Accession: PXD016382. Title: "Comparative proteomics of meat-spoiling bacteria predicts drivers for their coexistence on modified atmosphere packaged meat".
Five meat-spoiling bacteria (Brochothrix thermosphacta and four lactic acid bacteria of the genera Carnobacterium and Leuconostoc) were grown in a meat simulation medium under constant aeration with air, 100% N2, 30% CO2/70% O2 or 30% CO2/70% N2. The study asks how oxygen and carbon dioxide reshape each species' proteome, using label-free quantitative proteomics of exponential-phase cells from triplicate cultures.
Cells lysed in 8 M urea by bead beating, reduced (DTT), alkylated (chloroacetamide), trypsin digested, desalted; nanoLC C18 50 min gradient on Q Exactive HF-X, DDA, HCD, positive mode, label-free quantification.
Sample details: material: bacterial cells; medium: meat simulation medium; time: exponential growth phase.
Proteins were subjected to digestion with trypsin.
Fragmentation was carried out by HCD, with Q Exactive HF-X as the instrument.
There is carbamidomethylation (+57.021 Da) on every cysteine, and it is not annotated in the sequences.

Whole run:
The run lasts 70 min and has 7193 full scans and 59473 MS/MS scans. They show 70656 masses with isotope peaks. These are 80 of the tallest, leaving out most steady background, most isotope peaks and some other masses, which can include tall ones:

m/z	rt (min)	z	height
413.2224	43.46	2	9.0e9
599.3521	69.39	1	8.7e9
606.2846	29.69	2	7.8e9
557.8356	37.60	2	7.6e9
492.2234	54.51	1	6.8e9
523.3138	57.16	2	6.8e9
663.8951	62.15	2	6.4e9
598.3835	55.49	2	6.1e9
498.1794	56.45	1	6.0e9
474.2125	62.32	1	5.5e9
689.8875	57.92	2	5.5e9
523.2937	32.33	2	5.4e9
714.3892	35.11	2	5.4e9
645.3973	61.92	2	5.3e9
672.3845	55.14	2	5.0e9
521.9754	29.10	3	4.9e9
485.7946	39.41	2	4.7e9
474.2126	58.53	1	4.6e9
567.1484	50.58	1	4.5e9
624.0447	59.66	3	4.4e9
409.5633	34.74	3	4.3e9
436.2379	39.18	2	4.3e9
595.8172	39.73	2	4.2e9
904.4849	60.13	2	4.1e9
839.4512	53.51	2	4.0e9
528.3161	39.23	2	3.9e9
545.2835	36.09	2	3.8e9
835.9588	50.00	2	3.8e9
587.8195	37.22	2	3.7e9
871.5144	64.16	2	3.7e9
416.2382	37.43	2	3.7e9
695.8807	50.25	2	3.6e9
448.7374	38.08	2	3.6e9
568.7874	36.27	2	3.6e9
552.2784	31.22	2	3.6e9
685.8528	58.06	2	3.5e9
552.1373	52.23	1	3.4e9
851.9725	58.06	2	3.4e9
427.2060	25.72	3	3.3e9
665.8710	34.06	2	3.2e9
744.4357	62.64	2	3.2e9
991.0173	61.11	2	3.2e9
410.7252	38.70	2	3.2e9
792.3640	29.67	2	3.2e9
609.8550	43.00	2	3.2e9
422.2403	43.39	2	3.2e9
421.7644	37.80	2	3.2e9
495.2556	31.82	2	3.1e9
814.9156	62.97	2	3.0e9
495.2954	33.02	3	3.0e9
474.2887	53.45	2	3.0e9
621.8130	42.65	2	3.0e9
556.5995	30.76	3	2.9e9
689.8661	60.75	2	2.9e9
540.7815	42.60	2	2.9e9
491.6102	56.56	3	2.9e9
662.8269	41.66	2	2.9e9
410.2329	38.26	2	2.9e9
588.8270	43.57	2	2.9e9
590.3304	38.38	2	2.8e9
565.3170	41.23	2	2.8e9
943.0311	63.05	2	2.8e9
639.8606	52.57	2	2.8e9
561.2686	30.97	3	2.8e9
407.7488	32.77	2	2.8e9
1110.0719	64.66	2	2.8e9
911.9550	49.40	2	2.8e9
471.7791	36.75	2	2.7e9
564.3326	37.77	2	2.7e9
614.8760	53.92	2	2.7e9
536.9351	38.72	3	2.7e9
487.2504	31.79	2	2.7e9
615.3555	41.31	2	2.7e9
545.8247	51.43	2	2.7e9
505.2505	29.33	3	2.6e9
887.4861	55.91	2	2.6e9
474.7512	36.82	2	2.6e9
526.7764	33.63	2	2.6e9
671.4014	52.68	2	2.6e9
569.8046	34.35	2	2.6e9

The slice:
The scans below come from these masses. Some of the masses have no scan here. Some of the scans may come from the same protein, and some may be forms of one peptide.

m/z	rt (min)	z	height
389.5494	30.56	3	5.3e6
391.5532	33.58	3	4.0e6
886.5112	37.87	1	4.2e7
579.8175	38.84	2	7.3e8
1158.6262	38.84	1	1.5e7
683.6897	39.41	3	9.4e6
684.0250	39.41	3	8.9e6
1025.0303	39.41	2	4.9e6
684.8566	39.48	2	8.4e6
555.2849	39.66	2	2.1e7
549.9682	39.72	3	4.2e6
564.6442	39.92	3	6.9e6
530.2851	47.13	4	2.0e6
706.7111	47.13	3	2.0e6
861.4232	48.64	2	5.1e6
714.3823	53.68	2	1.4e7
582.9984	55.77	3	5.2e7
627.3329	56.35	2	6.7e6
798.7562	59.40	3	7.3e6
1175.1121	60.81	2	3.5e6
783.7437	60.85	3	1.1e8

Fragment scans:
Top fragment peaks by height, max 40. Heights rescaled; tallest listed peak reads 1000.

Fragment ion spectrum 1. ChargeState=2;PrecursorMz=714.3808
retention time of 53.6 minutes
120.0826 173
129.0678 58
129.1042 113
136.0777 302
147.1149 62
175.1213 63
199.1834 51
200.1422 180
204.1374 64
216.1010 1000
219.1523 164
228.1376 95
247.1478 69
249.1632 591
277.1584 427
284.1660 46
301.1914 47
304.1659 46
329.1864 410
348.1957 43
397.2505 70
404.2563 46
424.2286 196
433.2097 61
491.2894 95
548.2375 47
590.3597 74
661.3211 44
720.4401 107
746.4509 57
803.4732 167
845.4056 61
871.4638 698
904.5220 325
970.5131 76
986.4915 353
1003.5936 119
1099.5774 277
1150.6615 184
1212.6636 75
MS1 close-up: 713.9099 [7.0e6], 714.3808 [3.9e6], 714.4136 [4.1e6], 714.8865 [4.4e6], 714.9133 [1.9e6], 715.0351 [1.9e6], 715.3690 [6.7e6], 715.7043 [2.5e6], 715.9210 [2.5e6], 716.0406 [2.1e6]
Ions assigned: 175.12 (y1 +R) | 304.17 (y2 +E) | 433.21 (y3 +E) | 548.24 (y4 +D) | 661.32 (y5 +L) | 871.46 (y7 +PL) | 986.49 (y8 +D) | 1099.58 (y9 +I) | 1212.66 (y10 +I) | 216.10 (b2 +TN) | 329.19 (b3 +I) | 301.19 (a3) | 200.14 (internal-NI-CO) | 228.14 (internal-NI)
Top hit: TNIIDPLLDEER
Probability correct: 0.99
Further peaks fit a co-eluting peptide: YIFVTGGVVSSLGK [z=2] - 147.11 (y1) | 204.14 (y2) | 277.16 (b2) | 404.26 (y4) | 424.23 (b3) | 491.29 (y5) | 590.36 (y6) | 746.45 (y8) | 803.47 (y9) | 904.52 (y10) | 1003.59 (y11) | 1150.66 (y12)

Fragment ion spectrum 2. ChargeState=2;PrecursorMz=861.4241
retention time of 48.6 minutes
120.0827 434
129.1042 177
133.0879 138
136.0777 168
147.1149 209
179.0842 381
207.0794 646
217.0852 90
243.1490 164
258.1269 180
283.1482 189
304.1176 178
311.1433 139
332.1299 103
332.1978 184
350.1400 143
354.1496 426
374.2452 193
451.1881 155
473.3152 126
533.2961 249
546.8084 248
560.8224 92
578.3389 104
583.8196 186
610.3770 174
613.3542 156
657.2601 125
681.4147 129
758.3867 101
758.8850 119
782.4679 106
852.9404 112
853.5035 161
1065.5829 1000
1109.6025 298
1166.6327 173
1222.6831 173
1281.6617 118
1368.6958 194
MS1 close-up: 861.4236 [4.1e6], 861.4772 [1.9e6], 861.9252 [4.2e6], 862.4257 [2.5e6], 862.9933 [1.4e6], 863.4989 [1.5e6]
Ions assigned: 147.11 (y1 +K) | 374.25 (y3 +NL) | 473.32 (y4 +V) | 610.38 (y5 +H) | 681.41 (y6 +A) | 782.47 (y7 +T) | 853.50 (y8 +A) | 1065.58 (y10 +PD) | 533.30 (y10^2) | 1166.63 (y11 +T) | 583.82 (y11^2) | 1281.66 (y12 +D) | 1368.70 (y13 +S) | 758.39 (y14^2 +F) | 207.08 (b1 +[Carbamyl]-Y) | 354.15 (b2 +F) | 657.26 (b5 +SDT) | 129.10 (y1-H2O) | 179.08 (a1) | 217.09 (internal-DT) | 304.12 (internal-SDT) | 332.13 (internal-FSD-H2O) | 350.14 (internal-FSD) | 451.19 (internal-FSDT) | 120.08 (imm F) | 136.08 (imm Y) | 758.89 (y14^2 isotope)
Top hit: [Carbamyl]-YFSDTPDATAHVNLK
Probability correct: 0.85
Competing matches: anything else [0.15]

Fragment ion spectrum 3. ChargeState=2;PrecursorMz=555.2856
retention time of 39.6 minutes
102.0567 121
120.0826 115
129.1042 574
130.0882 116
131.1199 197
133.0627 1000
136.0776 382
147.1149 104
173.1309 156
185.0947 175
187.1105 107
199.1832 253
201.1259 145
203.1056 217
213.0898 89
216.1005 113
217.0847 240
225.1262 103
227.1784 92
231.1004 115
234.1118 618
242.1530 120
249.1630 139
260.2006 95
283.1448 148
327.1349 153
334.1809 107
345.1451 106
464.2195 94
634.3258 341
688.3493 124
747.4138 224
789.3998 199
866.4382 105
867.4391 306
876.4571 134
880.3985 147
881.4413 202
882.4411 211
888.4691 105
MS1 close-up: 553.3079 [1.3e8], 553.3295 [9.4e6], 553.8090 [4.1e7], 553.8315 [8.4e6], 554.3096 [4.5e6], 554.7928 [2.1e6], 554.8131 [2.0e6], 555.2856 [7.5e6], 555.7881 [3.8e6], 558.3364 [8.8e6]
Ions assigned: 133.06 (y1 +N) | 234.11 (y2 +T) | 464.22 (b4) | 634.33 (b6 +GL) | 747.41 (b7 +I) | 876.46 (b8 +E) | 216.10 (y2-H2O) | 217.08 (y2-NH3) | 345.15 (y3-H2O) | 283.14 (b3-H2O) | 199.18 (internal-LI-CO) | 203.11 (internal-ET-CO) | 213.09 (internal-ET-H2O) | 227.18 (internal-LI) | 231.10 (internal-ET) | 334.18 (internal-YGL) | 102.06 (imm E) | 136.08 (imm Y)
Top hit: DGKYGLIETN
Probability correct: 0.99

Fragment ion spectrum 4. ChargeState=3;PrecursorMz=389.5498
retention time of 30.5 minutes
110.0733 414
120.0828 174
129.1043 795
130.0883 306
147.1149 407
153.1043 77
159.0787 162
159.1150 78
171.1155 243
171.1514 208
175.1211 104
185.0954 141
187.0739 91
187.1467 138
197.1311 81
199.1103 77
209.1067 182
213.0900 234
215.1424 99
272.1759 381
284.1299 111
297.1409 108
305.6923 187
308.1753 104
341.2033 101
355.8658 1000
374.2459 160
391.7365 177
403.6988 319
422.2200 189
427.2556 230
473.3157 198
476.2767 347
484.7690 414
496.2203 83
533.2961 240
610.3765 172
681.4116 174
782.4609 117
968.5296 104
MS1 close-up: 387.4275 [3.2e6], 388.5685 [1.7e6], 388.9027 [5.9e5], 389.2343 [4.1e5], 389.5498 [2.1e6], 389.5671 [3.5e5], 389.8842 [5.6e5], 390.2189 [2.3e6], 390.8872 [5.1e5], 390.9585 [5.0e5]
Relative to scan 2, this peptide measures about 555.21 Da lighter. Recurring here: scan 2's y1, y3, y4, y5, y6, y7 and y10^2.
Ions assigned: 147.11 (y1 +K) | 374.25 (y3 +NL) | 473.32 (y4 +V) | 610.38 (y5 +H) | 305.69 (y5^2) | 681.41 (y6 +A) | 782.46 (y7 +T) | 391.74 (y7^2) | 427.26 (y8^2 +A) | 968.53 (y9 +D) | 484.77 (y9^2) | 533.30 (y10^2 +P) | 355.87 (y10^3) | 199.11 (b2 +TP) | 129.10 (y1-H2O) | 130.09 (y1-NH3) | 171.12 (a2) | 159.08 (internal-DA-CO) | 185.10 (internal-PD-CO) | 187.07 (internal-DA) | 209.11 (internal-AH) | 213.09 (internal-PD) | 284.13 (internal-PDA) | 308.18 (internal-AHV) | 422.22 (internal-AHVN) | 110.07 (imm H)
Top hit: TPDATAHVNLK
Probability correct: 0.99

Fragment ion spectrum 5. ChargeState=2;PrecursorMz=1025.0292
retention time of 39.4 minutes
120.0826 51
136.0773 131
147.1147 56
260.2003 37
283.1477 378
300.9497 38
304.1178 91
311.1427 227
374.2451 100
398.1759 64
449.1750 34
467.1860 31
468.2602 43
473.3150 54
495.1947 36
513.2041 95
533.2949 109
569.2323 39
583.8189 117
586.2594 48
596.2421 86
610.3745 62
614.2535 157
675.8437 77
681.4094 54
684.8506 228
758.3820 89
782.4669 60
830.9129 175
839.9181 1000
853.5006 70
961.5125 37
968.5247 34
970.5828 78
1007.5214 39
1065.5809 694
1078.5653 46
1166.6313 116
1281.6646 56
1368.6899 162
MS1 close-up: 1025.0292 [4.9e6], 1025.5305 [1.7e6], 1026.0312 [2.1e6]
Relative to scan 4, the neutral mass is about 882.42 Da heavier. Recurring here: scan 4's y1, y3, y4, y5, y6, y7, y9 and y10^2.
Ions assigned: 147.11 (y1 +K) | 260.20 (y2 +L) | 374.25 (y3 +N) | 473.32 (y4 +V) | 610.37 (y5 +H) | 681.41 (y6 +A) | 782.47 (y7 +T) | 853.50 (y8 +A) | 968.52 (y9 +D) | 1065.58 (y10 +P) | 533.29 (y10^2) | 1166.63 (y11 +T) | 583.82 (y11^2) | 1281.66 (y12 +D) | 1368.69 (y13 +S) | 684.85 (y13^2) | 758.38 (y14^2 +F) | 839.92 (y15^2 +Y) | 675.84 (y13-H2O^2) | 830.91 (y15-H2O^2) | 283.15 (internal-YF-CO) | 304.12 (internal-SDT) | 311.14 (internal-YF) | 398.18 (internal-YFS) | 513.20 (internal-YFSD) | 120.08 (imm F) | 136.08 (imm Y)
Top hit: LEKYFSDTPDATAHVNLK
Probability correct: 0.99

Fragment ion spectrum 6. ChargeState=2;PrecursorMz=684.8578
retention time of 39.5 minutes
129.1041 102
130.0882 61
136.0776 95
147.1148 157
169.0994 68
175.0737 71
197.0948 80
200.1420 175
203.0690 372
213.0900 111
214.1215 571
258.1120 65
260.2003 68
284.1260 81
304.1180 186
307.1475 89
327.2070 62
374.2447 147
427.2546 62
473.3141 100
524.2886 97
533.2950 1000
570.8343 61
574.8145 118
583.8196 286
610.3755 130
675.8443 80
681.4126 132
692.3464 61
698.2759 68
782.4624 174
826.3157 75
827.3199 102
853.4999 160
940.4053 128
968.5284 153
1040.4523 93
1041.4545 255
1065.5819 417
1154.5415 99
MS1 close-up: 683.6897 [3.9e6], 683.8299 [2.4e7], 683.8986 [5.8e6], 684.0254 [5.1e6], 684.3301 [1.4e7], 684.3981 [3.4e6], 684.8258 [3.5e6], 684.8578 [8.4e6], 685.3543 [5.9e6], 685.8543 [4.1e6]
Against scan 4, this peptide measures about 202.07 Da heavier. Shared peaks include that scan's y3, y4, y5, y6, y7, y8^2, y9 and y10^2.
Ions assigned: 147.11 (y1 +K) | 260.20 (y2 +L) | 374.24 (y3 +N) | 473.31 (y4 +V) | 610.38 (y5 +H) | 681.41 (y6 +A) | 782.46 (y7 +T) | 853.50 (y8 +A) | 427.25 (y8^2) | 968.53 (y9 +D) | 1065.58 (y10 +P) | 533.30 (y10^2) | 583.82 (y11^2 +T) | 203.07 (b2 +SD) | 304.12 (b3 +T) | 129.10 (y1-H2O) | 130.09 (y1-NH3) | 524.29 (y10-H2O^2) | 574.81 (y11-H2O^2) | 175.07 (a2) | 675.84 (prec-H2O^2) | 213.09 (internal-PD) | 214.12 (internal-VN) | 284.13 (internal-PDA) | 327.21 (internal-VNL)
Top hit: SDTPDATAHVNLK
Probability correct: 0.90

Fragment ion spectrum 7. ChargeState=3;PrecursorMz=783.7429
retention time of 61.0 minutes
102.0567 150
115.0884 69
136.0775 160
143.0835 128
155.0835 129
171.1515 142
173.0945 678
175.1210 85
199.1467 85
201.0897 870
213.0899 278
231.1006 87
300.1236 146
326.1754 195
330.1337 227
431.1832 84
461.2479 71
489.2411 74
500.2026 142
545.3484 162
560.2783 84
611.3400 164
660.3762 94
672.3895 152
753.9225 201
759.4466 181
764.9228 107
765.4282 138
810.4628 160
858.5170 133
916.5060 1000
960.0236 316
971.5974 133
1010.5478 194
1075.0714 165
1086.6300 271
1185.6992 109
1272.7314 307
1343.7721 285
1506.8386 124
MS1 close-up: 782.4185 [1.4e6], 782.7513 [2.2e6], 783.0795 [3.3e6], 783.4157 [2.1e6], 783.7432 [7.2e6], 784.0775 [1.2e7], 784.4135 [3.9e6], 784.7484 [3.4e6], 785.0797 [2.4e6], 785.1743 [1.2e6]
Ions assigned: 175.12 (y1 +R) | 545.35 (y4 +KLE) | 660.38 (y5 +D) | 759.45 (y6 +V) | 858.52 (y7 +V) | 971.60 (y8 +L) | 1086.63 (y9 +D) | 1185.70 (y10 +V) | 1272.73 (y11 +S) | 1343.77 (y12 +A) | 672.39 (y12^2) | 1506.84 (y13 +Y) | 753.92 (y13^2) | 810.46 (y14^2 +L) | 916.51 (y16^2 +PD) | 960.02 (y17^2 +S) | 1010.55 (y18^2 +T) | 1075.07 (y19^2 +E) | 201.09 (b2 +AE) | 330.13 (b3 +E) | 431.18 (b4 +T) | 500.20 (b5-H2O) | 173.09 (a2) | 171.15 (internal-VV-CO) | 199.15 (internal-VV) | 213.09 (internal-PD) | 231.10 (internal-ET) | 300.12 (internal-SPD) | 326.18 (internal-PDL) | 489.24 (internal-PDLY) | 560.28 (internal-PDLYA) | 102.06 (imm E) | 136.08 (imm Y)
Top hit: AEETSPDLYASVDLVVDKLER
Probability correct: 0.99

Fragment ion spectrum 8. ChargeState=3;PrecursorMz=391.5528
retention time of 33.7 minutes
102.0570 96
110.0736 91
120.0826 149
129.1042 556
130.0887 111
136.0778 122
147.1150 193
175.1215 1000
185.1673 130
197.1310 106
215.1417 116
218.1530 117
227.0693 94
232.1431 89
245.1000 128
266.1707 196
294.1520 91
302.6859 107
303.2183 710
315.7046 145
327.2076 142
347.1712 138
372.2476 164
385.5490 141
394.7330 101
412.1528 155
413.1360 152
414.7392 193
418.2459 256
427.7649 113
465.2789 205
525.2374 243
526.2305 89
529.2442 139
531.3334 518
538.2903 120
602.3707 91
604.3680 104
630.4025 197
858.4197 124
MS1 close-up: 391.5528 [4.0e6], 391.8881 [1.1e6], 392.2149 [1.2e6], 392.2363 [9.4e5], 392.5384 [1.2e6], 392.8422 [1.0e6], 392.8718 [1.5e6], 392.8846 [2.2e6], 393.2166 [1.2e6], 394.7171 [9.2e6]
Ions assigned: 175.12 (y1 +R) | 531.33 (y5) | 266.17 (y5^2) | 630.40 (y6 +V) | 315.70 (y6^2) | 427.76 (y8-H2O^2) | 525.24 (b5-H2O) | 385.55 (prec-H2O^3) | 102.06 (imm E)
Top hit: GENIEVTAAIR
Probability correct: 0.90

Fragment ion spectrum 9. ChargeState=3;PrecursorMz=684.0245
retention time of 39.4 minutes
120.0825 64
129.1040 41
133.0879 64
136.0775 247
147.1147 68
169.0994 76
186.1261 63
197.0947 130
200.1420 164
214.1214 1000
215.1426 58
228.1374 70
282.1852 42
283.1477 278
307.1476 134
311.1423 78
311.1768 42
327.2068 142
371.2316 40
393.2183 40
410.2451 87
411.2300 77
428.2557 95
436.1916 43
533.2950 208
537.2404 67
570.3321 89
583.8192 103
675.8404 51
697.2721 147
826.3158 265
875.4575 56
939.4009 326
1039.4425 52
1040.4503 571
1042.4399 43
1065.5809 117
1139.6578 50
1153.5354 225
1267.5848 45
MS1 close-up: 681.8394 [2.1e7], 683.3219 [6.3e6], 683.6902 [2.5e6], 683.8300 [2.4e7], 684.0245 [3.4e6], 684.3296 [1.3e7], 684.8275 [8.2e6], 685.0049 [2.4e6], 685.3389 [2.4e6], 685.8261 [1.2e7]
Ions assigned: 147.11 (y1 +K) | 1065.58 (y10) | 533.30 (y10^2) | 583.82 (y11^2 +T) | 371.23 (b3 +LEK) | 129.10 (y1-H2O) | 675.84 (y13-H2O^2) | 215.14 (a2) | 120.08 (imm F) | 136.08 (imm Y)
Top hit: LEKYFSDTPDATAHVNLK as its M+1 isotope
Probability correct: 0.85
Competing matches: anything else [0.15]

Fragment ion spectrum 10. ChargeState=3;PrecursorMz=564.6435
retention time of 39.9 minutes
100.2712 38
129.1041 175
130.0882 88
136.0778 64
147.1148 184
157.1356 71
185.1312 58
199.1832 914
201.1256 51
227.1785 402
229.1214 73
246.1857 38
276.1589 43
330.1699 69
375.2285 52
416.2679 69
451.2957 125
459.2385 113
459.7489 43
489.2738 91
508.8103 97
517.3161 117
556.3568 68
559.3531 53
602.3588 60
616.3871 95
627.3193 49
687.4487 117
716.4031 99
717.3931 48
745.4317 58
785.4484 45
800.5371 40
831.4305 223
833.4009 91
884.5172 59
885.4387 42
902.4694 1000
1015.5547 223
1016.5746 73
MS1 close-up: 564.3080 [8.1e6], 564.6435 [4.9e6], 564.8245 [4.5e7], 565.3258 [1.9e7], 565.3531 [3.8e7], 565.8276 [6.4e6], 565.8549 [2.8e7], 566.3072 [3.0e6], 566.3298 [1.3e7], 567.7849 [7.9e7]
Ions assigned: 416.27 (y4) | 517.32 (y5 +T) | 616.39 (y6 +V) | 745.43 (y7 +E) | 833.40 (b7) | 136.08 (imm Y)
Top hit: YNVRGENIEVTGAIR as its M+1 isotope
Probability correct: 0.90

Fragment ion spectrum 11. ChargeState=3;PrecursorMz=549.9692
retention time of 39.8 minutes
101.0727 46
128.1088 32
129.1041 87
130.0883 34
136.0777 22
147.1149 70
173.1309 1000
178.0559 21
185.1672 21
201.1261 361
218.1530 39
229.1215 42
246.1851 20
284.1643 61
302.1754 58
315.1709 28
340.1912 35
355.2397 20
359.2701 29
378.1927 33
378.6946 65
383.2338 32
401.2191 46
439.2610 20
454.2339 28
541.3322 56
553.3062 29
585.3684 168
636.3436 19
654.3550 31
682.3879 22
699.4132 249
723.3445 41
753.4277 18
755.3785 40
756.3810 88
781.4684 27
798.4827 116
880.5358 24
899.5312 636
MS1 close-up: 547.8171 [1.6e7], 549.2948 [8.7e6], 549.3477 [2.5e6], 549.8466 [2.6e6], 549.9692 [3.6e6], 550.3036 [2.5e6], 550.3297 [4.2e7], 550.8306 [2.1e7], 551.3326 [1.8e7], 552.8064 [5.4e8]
Ions assigned: 147.11 (y1 +K) | 723.34 (y6) | 130.09 (y1-NH3)
Top hit: VKVPTEATVCELSSK
Probability correct: 0.60
Competing matches: anything else [0.40]

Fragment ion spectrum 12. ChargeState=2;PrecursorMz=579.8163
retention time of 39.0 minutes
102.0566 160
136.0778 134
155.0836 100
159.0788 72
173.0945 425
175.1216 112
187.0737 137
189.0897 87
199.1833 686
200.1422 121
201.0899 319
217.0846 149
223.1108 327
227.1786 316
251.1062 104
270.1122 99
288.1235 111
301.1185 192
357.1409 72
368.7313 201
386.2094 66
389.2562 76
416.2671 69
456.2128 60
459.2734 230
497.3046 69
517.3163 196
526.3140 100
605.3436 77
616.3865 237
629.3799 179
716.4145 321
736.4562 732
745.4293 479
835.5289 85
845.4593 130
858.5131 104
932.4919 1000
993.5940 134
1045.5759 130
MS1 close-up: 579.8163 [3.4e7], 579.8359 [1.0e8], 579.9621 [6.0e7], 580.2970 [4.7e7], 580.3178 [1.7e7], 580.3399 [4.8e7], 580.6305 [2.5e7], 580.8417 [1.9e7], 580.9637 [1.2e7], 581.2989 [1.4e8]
Ions assigned: 175.12 (y1 +R) | 416.27 (y4 +GAI) | 517.32 (y5 +T) | 616.39 (y6 +V) | 745.43 (y7 +E) | 858.51 (y8 +I) | 187.07 (b2 +GE) | 301.12 (b3 +N) | 159.08 (a2) | 102.06 (imm E)
Top hit: GENIEVTGAIR
Probability correct: 0.99
Further peaks fit a co-eluting peptide: ILSESGIGAGVR [z=2] - 227.18 (b2) | 459.27 (y5) | 629.38 (y7) | 716.41 (y8) | 845.46 (y9) | 932.49 (y10) | 1045.58 (y11)

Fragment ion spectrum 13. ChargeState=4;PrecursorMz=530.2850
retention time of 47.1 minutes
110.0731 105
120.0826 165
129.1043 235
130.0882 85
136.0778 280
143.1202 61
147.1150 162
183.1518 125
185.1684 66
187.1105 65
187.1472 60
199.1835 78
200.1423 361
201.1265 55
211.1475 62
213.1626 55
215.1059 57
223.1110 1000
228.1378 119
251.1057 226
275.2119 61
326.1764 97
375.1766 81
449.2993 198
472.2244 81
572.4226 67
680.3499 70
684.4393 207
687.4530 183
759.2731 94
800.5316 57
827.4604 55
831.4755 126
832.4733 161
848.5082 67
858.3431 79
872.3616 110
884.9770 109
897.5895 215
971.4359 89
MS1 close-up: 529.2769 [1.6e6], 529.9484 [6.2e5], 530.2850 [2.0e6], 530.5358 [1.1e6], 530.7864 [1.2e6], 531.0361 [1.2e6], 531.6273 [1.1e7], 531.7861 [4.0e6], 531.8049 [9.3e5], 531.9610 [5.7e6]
Ions assigned: 147.12 (y1 +K) | 275.21 (y2 +K) | 572.42 (y5 +LAI) | 687.45 (y6 +D) | 800.53 (y7 +I) | 897.59 (y8 +P) | 449.30 (y8^2) | 827.46 (y15^2) | 884.98 (y16^2 +D) | 251.11 (b2 +SY) | 129.10 (y1-H2O) | 130.09 (y1-NH3) | 223.11 (a2) | 183.15 (internal-IP-CO) | 187.11 (internal-VD-CO) | 200.14 (internal-NI-CO) | 211.15 (internal-IP) | 215.11 (internal-VD) | 228.14 (internal-NI) | 326.18 (internal-PID) | 110.07 (imm H) | 136.08 (imm Y)
Top hit: SYVDGGYHDNIPIDLAIKK
Probability correct: 0.99

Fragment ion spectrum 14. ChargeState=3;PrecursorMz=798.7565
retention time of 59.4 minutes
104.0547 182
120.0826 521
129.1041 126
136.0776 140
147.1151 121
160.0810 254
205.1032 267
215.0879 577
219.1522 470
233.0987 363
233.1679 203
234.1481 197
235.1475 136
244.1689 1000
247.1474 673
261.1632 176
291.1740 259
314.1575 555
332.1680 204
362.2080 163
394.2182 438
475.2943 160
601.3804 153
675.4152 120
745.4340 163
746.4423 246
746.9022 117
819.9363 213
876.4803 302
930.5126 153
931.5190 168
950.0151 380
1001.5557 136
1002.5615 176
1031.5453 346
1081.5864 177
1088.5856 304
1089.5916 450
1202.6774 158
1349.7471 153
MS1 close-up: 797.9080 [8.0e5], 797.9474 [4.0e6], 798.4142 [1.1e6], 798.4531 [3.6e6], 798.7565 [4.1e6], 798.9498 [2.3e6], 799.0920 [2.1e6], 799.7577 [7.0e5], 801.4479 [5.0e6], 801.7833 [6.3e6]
Ions assigned: 147.12 (y1 +K) | 234.15 (y2 +S) | 362.21 (y3 +Q) | 475.29 (y4 +L) | 675.42 (y6 +SL) | 819.94 (y14^2) | 876.48 (y15^2 +L) | 950.02 (y16^2 +F) | 1031.55 (y17^2 +Y) | 233.10 (b2 +MT) | 332.17 (b3 +V) | 129.10 (y1-H2O) | 746.90 (y13-NH3^2) | 215.09 (b2-H2O) | 314.16 (b3-H2O) | 205.10 (a2) | 233.17 (internal-FL-CO) | 261.16 (internal-FL) | 104.05 (imm M) | 120.08 (imm F) | 136.08 (imm Y)
Top hit: MTVYFLEQLEQHQASLLQSK as its M+1 isotope
Probability correct: 0.99

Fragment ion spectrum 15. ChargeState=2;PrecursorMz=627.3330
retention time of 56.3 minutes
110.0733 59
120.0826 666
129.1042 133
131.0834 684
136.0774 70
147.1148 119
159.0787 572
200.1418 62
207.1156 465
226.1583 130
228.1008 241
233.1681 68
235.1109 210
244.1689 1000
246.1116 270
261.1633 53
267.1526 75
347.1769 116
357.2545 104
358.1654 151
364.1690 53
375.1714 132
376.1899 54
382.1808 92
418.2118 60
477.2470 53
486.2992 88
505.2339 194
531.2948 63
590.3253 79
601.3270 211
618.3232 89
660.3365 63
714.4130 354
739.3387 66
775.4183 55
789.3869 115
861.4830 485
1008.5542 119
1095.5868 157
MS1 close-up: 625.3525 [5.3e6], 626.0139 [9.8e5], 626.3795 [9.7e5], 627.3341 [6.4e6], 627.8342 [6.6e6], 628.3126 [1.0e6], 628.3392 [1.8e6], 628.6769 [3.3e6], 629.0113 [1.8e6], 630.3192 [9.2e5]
Ions assigned: 147.11 (y1 +K) | 244.17 (y2 +P) | 357.25 (y3 +I) | 486.30 (y4 +E) | 601.33 (y5 +D) | 714.41 (y6 +L) | 861.48 (y7 +F) | 1008.55 (y8 +F) | 1095.59 (y9 +S) | 159.08 (b2 +SA) | 246.11 (b3 +S) | 129.10 (y1-H2O) | 226.16 (y2-H2O) | 228.10 (b3-H2O) | 375.17 (b4-H2O) | 131.08 (a2) | 618.32 (prec-H2O^2) | 207.12 (internal-SF-CO) | 233.17 (internal-FL-CO) | 235.11 (internal-SF) | 261.16 (internal-FL) | 358.17 (internal-LDE) | 364.17 (internal-SFF-H2O) | 376.19 (internal-FLD) | 382.18 (internal-SFF) | 505.23 (internal-FLDE) | 120.08 (imm F)
Top hit: SASFFLDEIPK
Probability correct: 0.99
Further peaks fit a co-eluting peptide: YQHYLQFLEEIENR [z=3] - 418.21 (y3) | 531.29 (y4) | 660.34 (y5) | 789.39 (y6)

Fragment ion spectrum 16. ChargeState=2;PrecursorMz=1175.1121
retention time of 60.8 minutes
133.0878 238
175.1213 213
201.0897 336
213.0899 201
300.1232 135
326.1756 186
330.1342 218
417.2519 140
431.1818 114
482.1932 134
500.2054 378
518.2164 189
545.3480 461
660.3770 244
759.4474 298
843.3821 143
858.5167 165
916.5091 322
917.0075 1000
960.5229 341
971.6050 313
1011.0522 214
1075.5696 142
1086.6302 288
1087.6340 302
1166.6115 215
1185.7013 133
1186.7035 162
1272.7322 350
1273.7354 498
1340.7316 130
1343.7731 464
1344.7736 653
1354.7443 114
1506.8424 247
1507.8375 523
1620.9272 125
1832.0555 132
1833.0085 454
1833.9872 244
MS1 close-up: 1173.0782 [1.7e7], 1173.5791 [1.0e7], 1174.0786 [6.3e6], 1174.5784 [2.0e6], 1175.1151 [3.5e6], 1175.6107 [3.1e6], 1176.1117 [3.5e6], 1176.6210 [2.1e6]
The same neutral mass as scan 7, in a different charge state and at about the same time. Shared peaks include that scan's y7, y8, y9, y10, y11, y12, y13 and y16^2.
Ions assigned: 175.12 (y1 +R) | 417.25 (y3 +LE) | 545.35 (y4 +K) | 660.38 (y5 +D) | 759.45 (y6 +V) | 858.52 (y7 +V) | 971.61 (y8 +L) | 1086.63 (y9 +D) | 1185.70 (y10 +V) | 1272.73 (y11 +S) | 1343.77 (y12 +A) | 1506.84 (y13 +Y) | 916.51 (y16^2 +PDL) | 201.09 (b2 +AE) | 330.13 (b3 +E) | 431.18 (b4 +T) | 518.22 (b5 +S) | 843.38 (b8 +PDL) | 500.21 (b5-H2O) | 213.09 (internal-PD) | 300.12 (internal-SPD) | 326.18 (internal-PDL) | 1087.63 (y9 isotope) | 1186.70 (y10 isotope) | 1273.74 (y11 isotope) | 1344.77 (y12 isotope)
Top hit: AEETSPDLYASVDLVVDKLER
Probability correct: 0.99

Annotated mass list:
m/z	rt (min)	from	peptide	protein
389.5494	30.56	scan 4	TPDATAHVNLK	raiA
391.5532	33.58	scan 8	GENIEVTAAIR	a variant or close relative of raiA
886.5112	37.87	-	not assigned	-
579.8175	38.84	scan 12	GENIEVTGAIR	raiA
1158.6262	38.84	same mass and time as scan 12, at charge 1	GENIEVTGAIR	raiA
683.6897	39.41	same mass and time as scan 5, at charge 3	LEKYFSDTPDATAHVNLK	raiA
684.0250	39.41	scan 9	LEKYFSDTPDATAHVNLK as its M+1 isotope	raiA
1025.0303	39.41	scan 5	LEKYFSDTPDATAHVNLK	raiA
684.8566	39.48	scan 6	SDTPDATAHVNLK	raiA
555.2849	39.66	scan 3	DGKYGLIETN	raiA
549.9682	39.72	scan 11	VKVPTEATVCELSSK (uncertain)	Phospholipase (A0A7Z8CXG0), if the peptide is right
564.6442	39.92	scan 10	YNVRGENIEVTGAIR as its M+1 isotope	raiA
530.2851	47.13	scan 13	SYVDGGYHDNIPIDLAIKK	Phospholipase (A0A7Z8CXG0)
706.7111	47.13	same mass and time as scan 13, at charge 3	SYVDGGYHDNIPIDLAIKK	Phospholipase (A0A7Z8CXG0)
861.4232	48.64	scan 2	[Carbamyl]-YFSDTPDATAHVNLK	raiA
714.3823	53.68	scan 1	TNIIDPLLDEER	Phospholipase (A0A7Z8CXG0)
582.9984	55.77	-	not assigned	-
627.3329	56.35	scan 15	SASFFLDEIPK	Phospholipase (A0A7Z8CXG0)
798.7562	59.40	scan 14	MTVYFLEQLEQHQASLLQSK as its M+1 isotope	Phospholipase (A0A7Z8CXG0)
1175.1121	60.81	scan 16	AEETSPDLYASVDLVVDKLER	raiA
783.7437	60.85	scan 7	AEETSPDLYASVDLVVDKLER	raiA

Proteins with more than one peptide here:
- Scans 1, 13, 14 and 15: 4 peptides of Phospholipase (CKN69_10900, A0A7Z8CXG0). These scans cover residues 114-125, 145-155, 181-199 and 405-424 of its 453 residues. Scan 11 may belong here too.
- Scans 2, 3, 4, 5, 6, 7, 8, 9, 10, 12 and 16: 9 peptides of Ribosome hibernation promoting factor (raiA, A0A2R7ZYR9) or of its close relatives.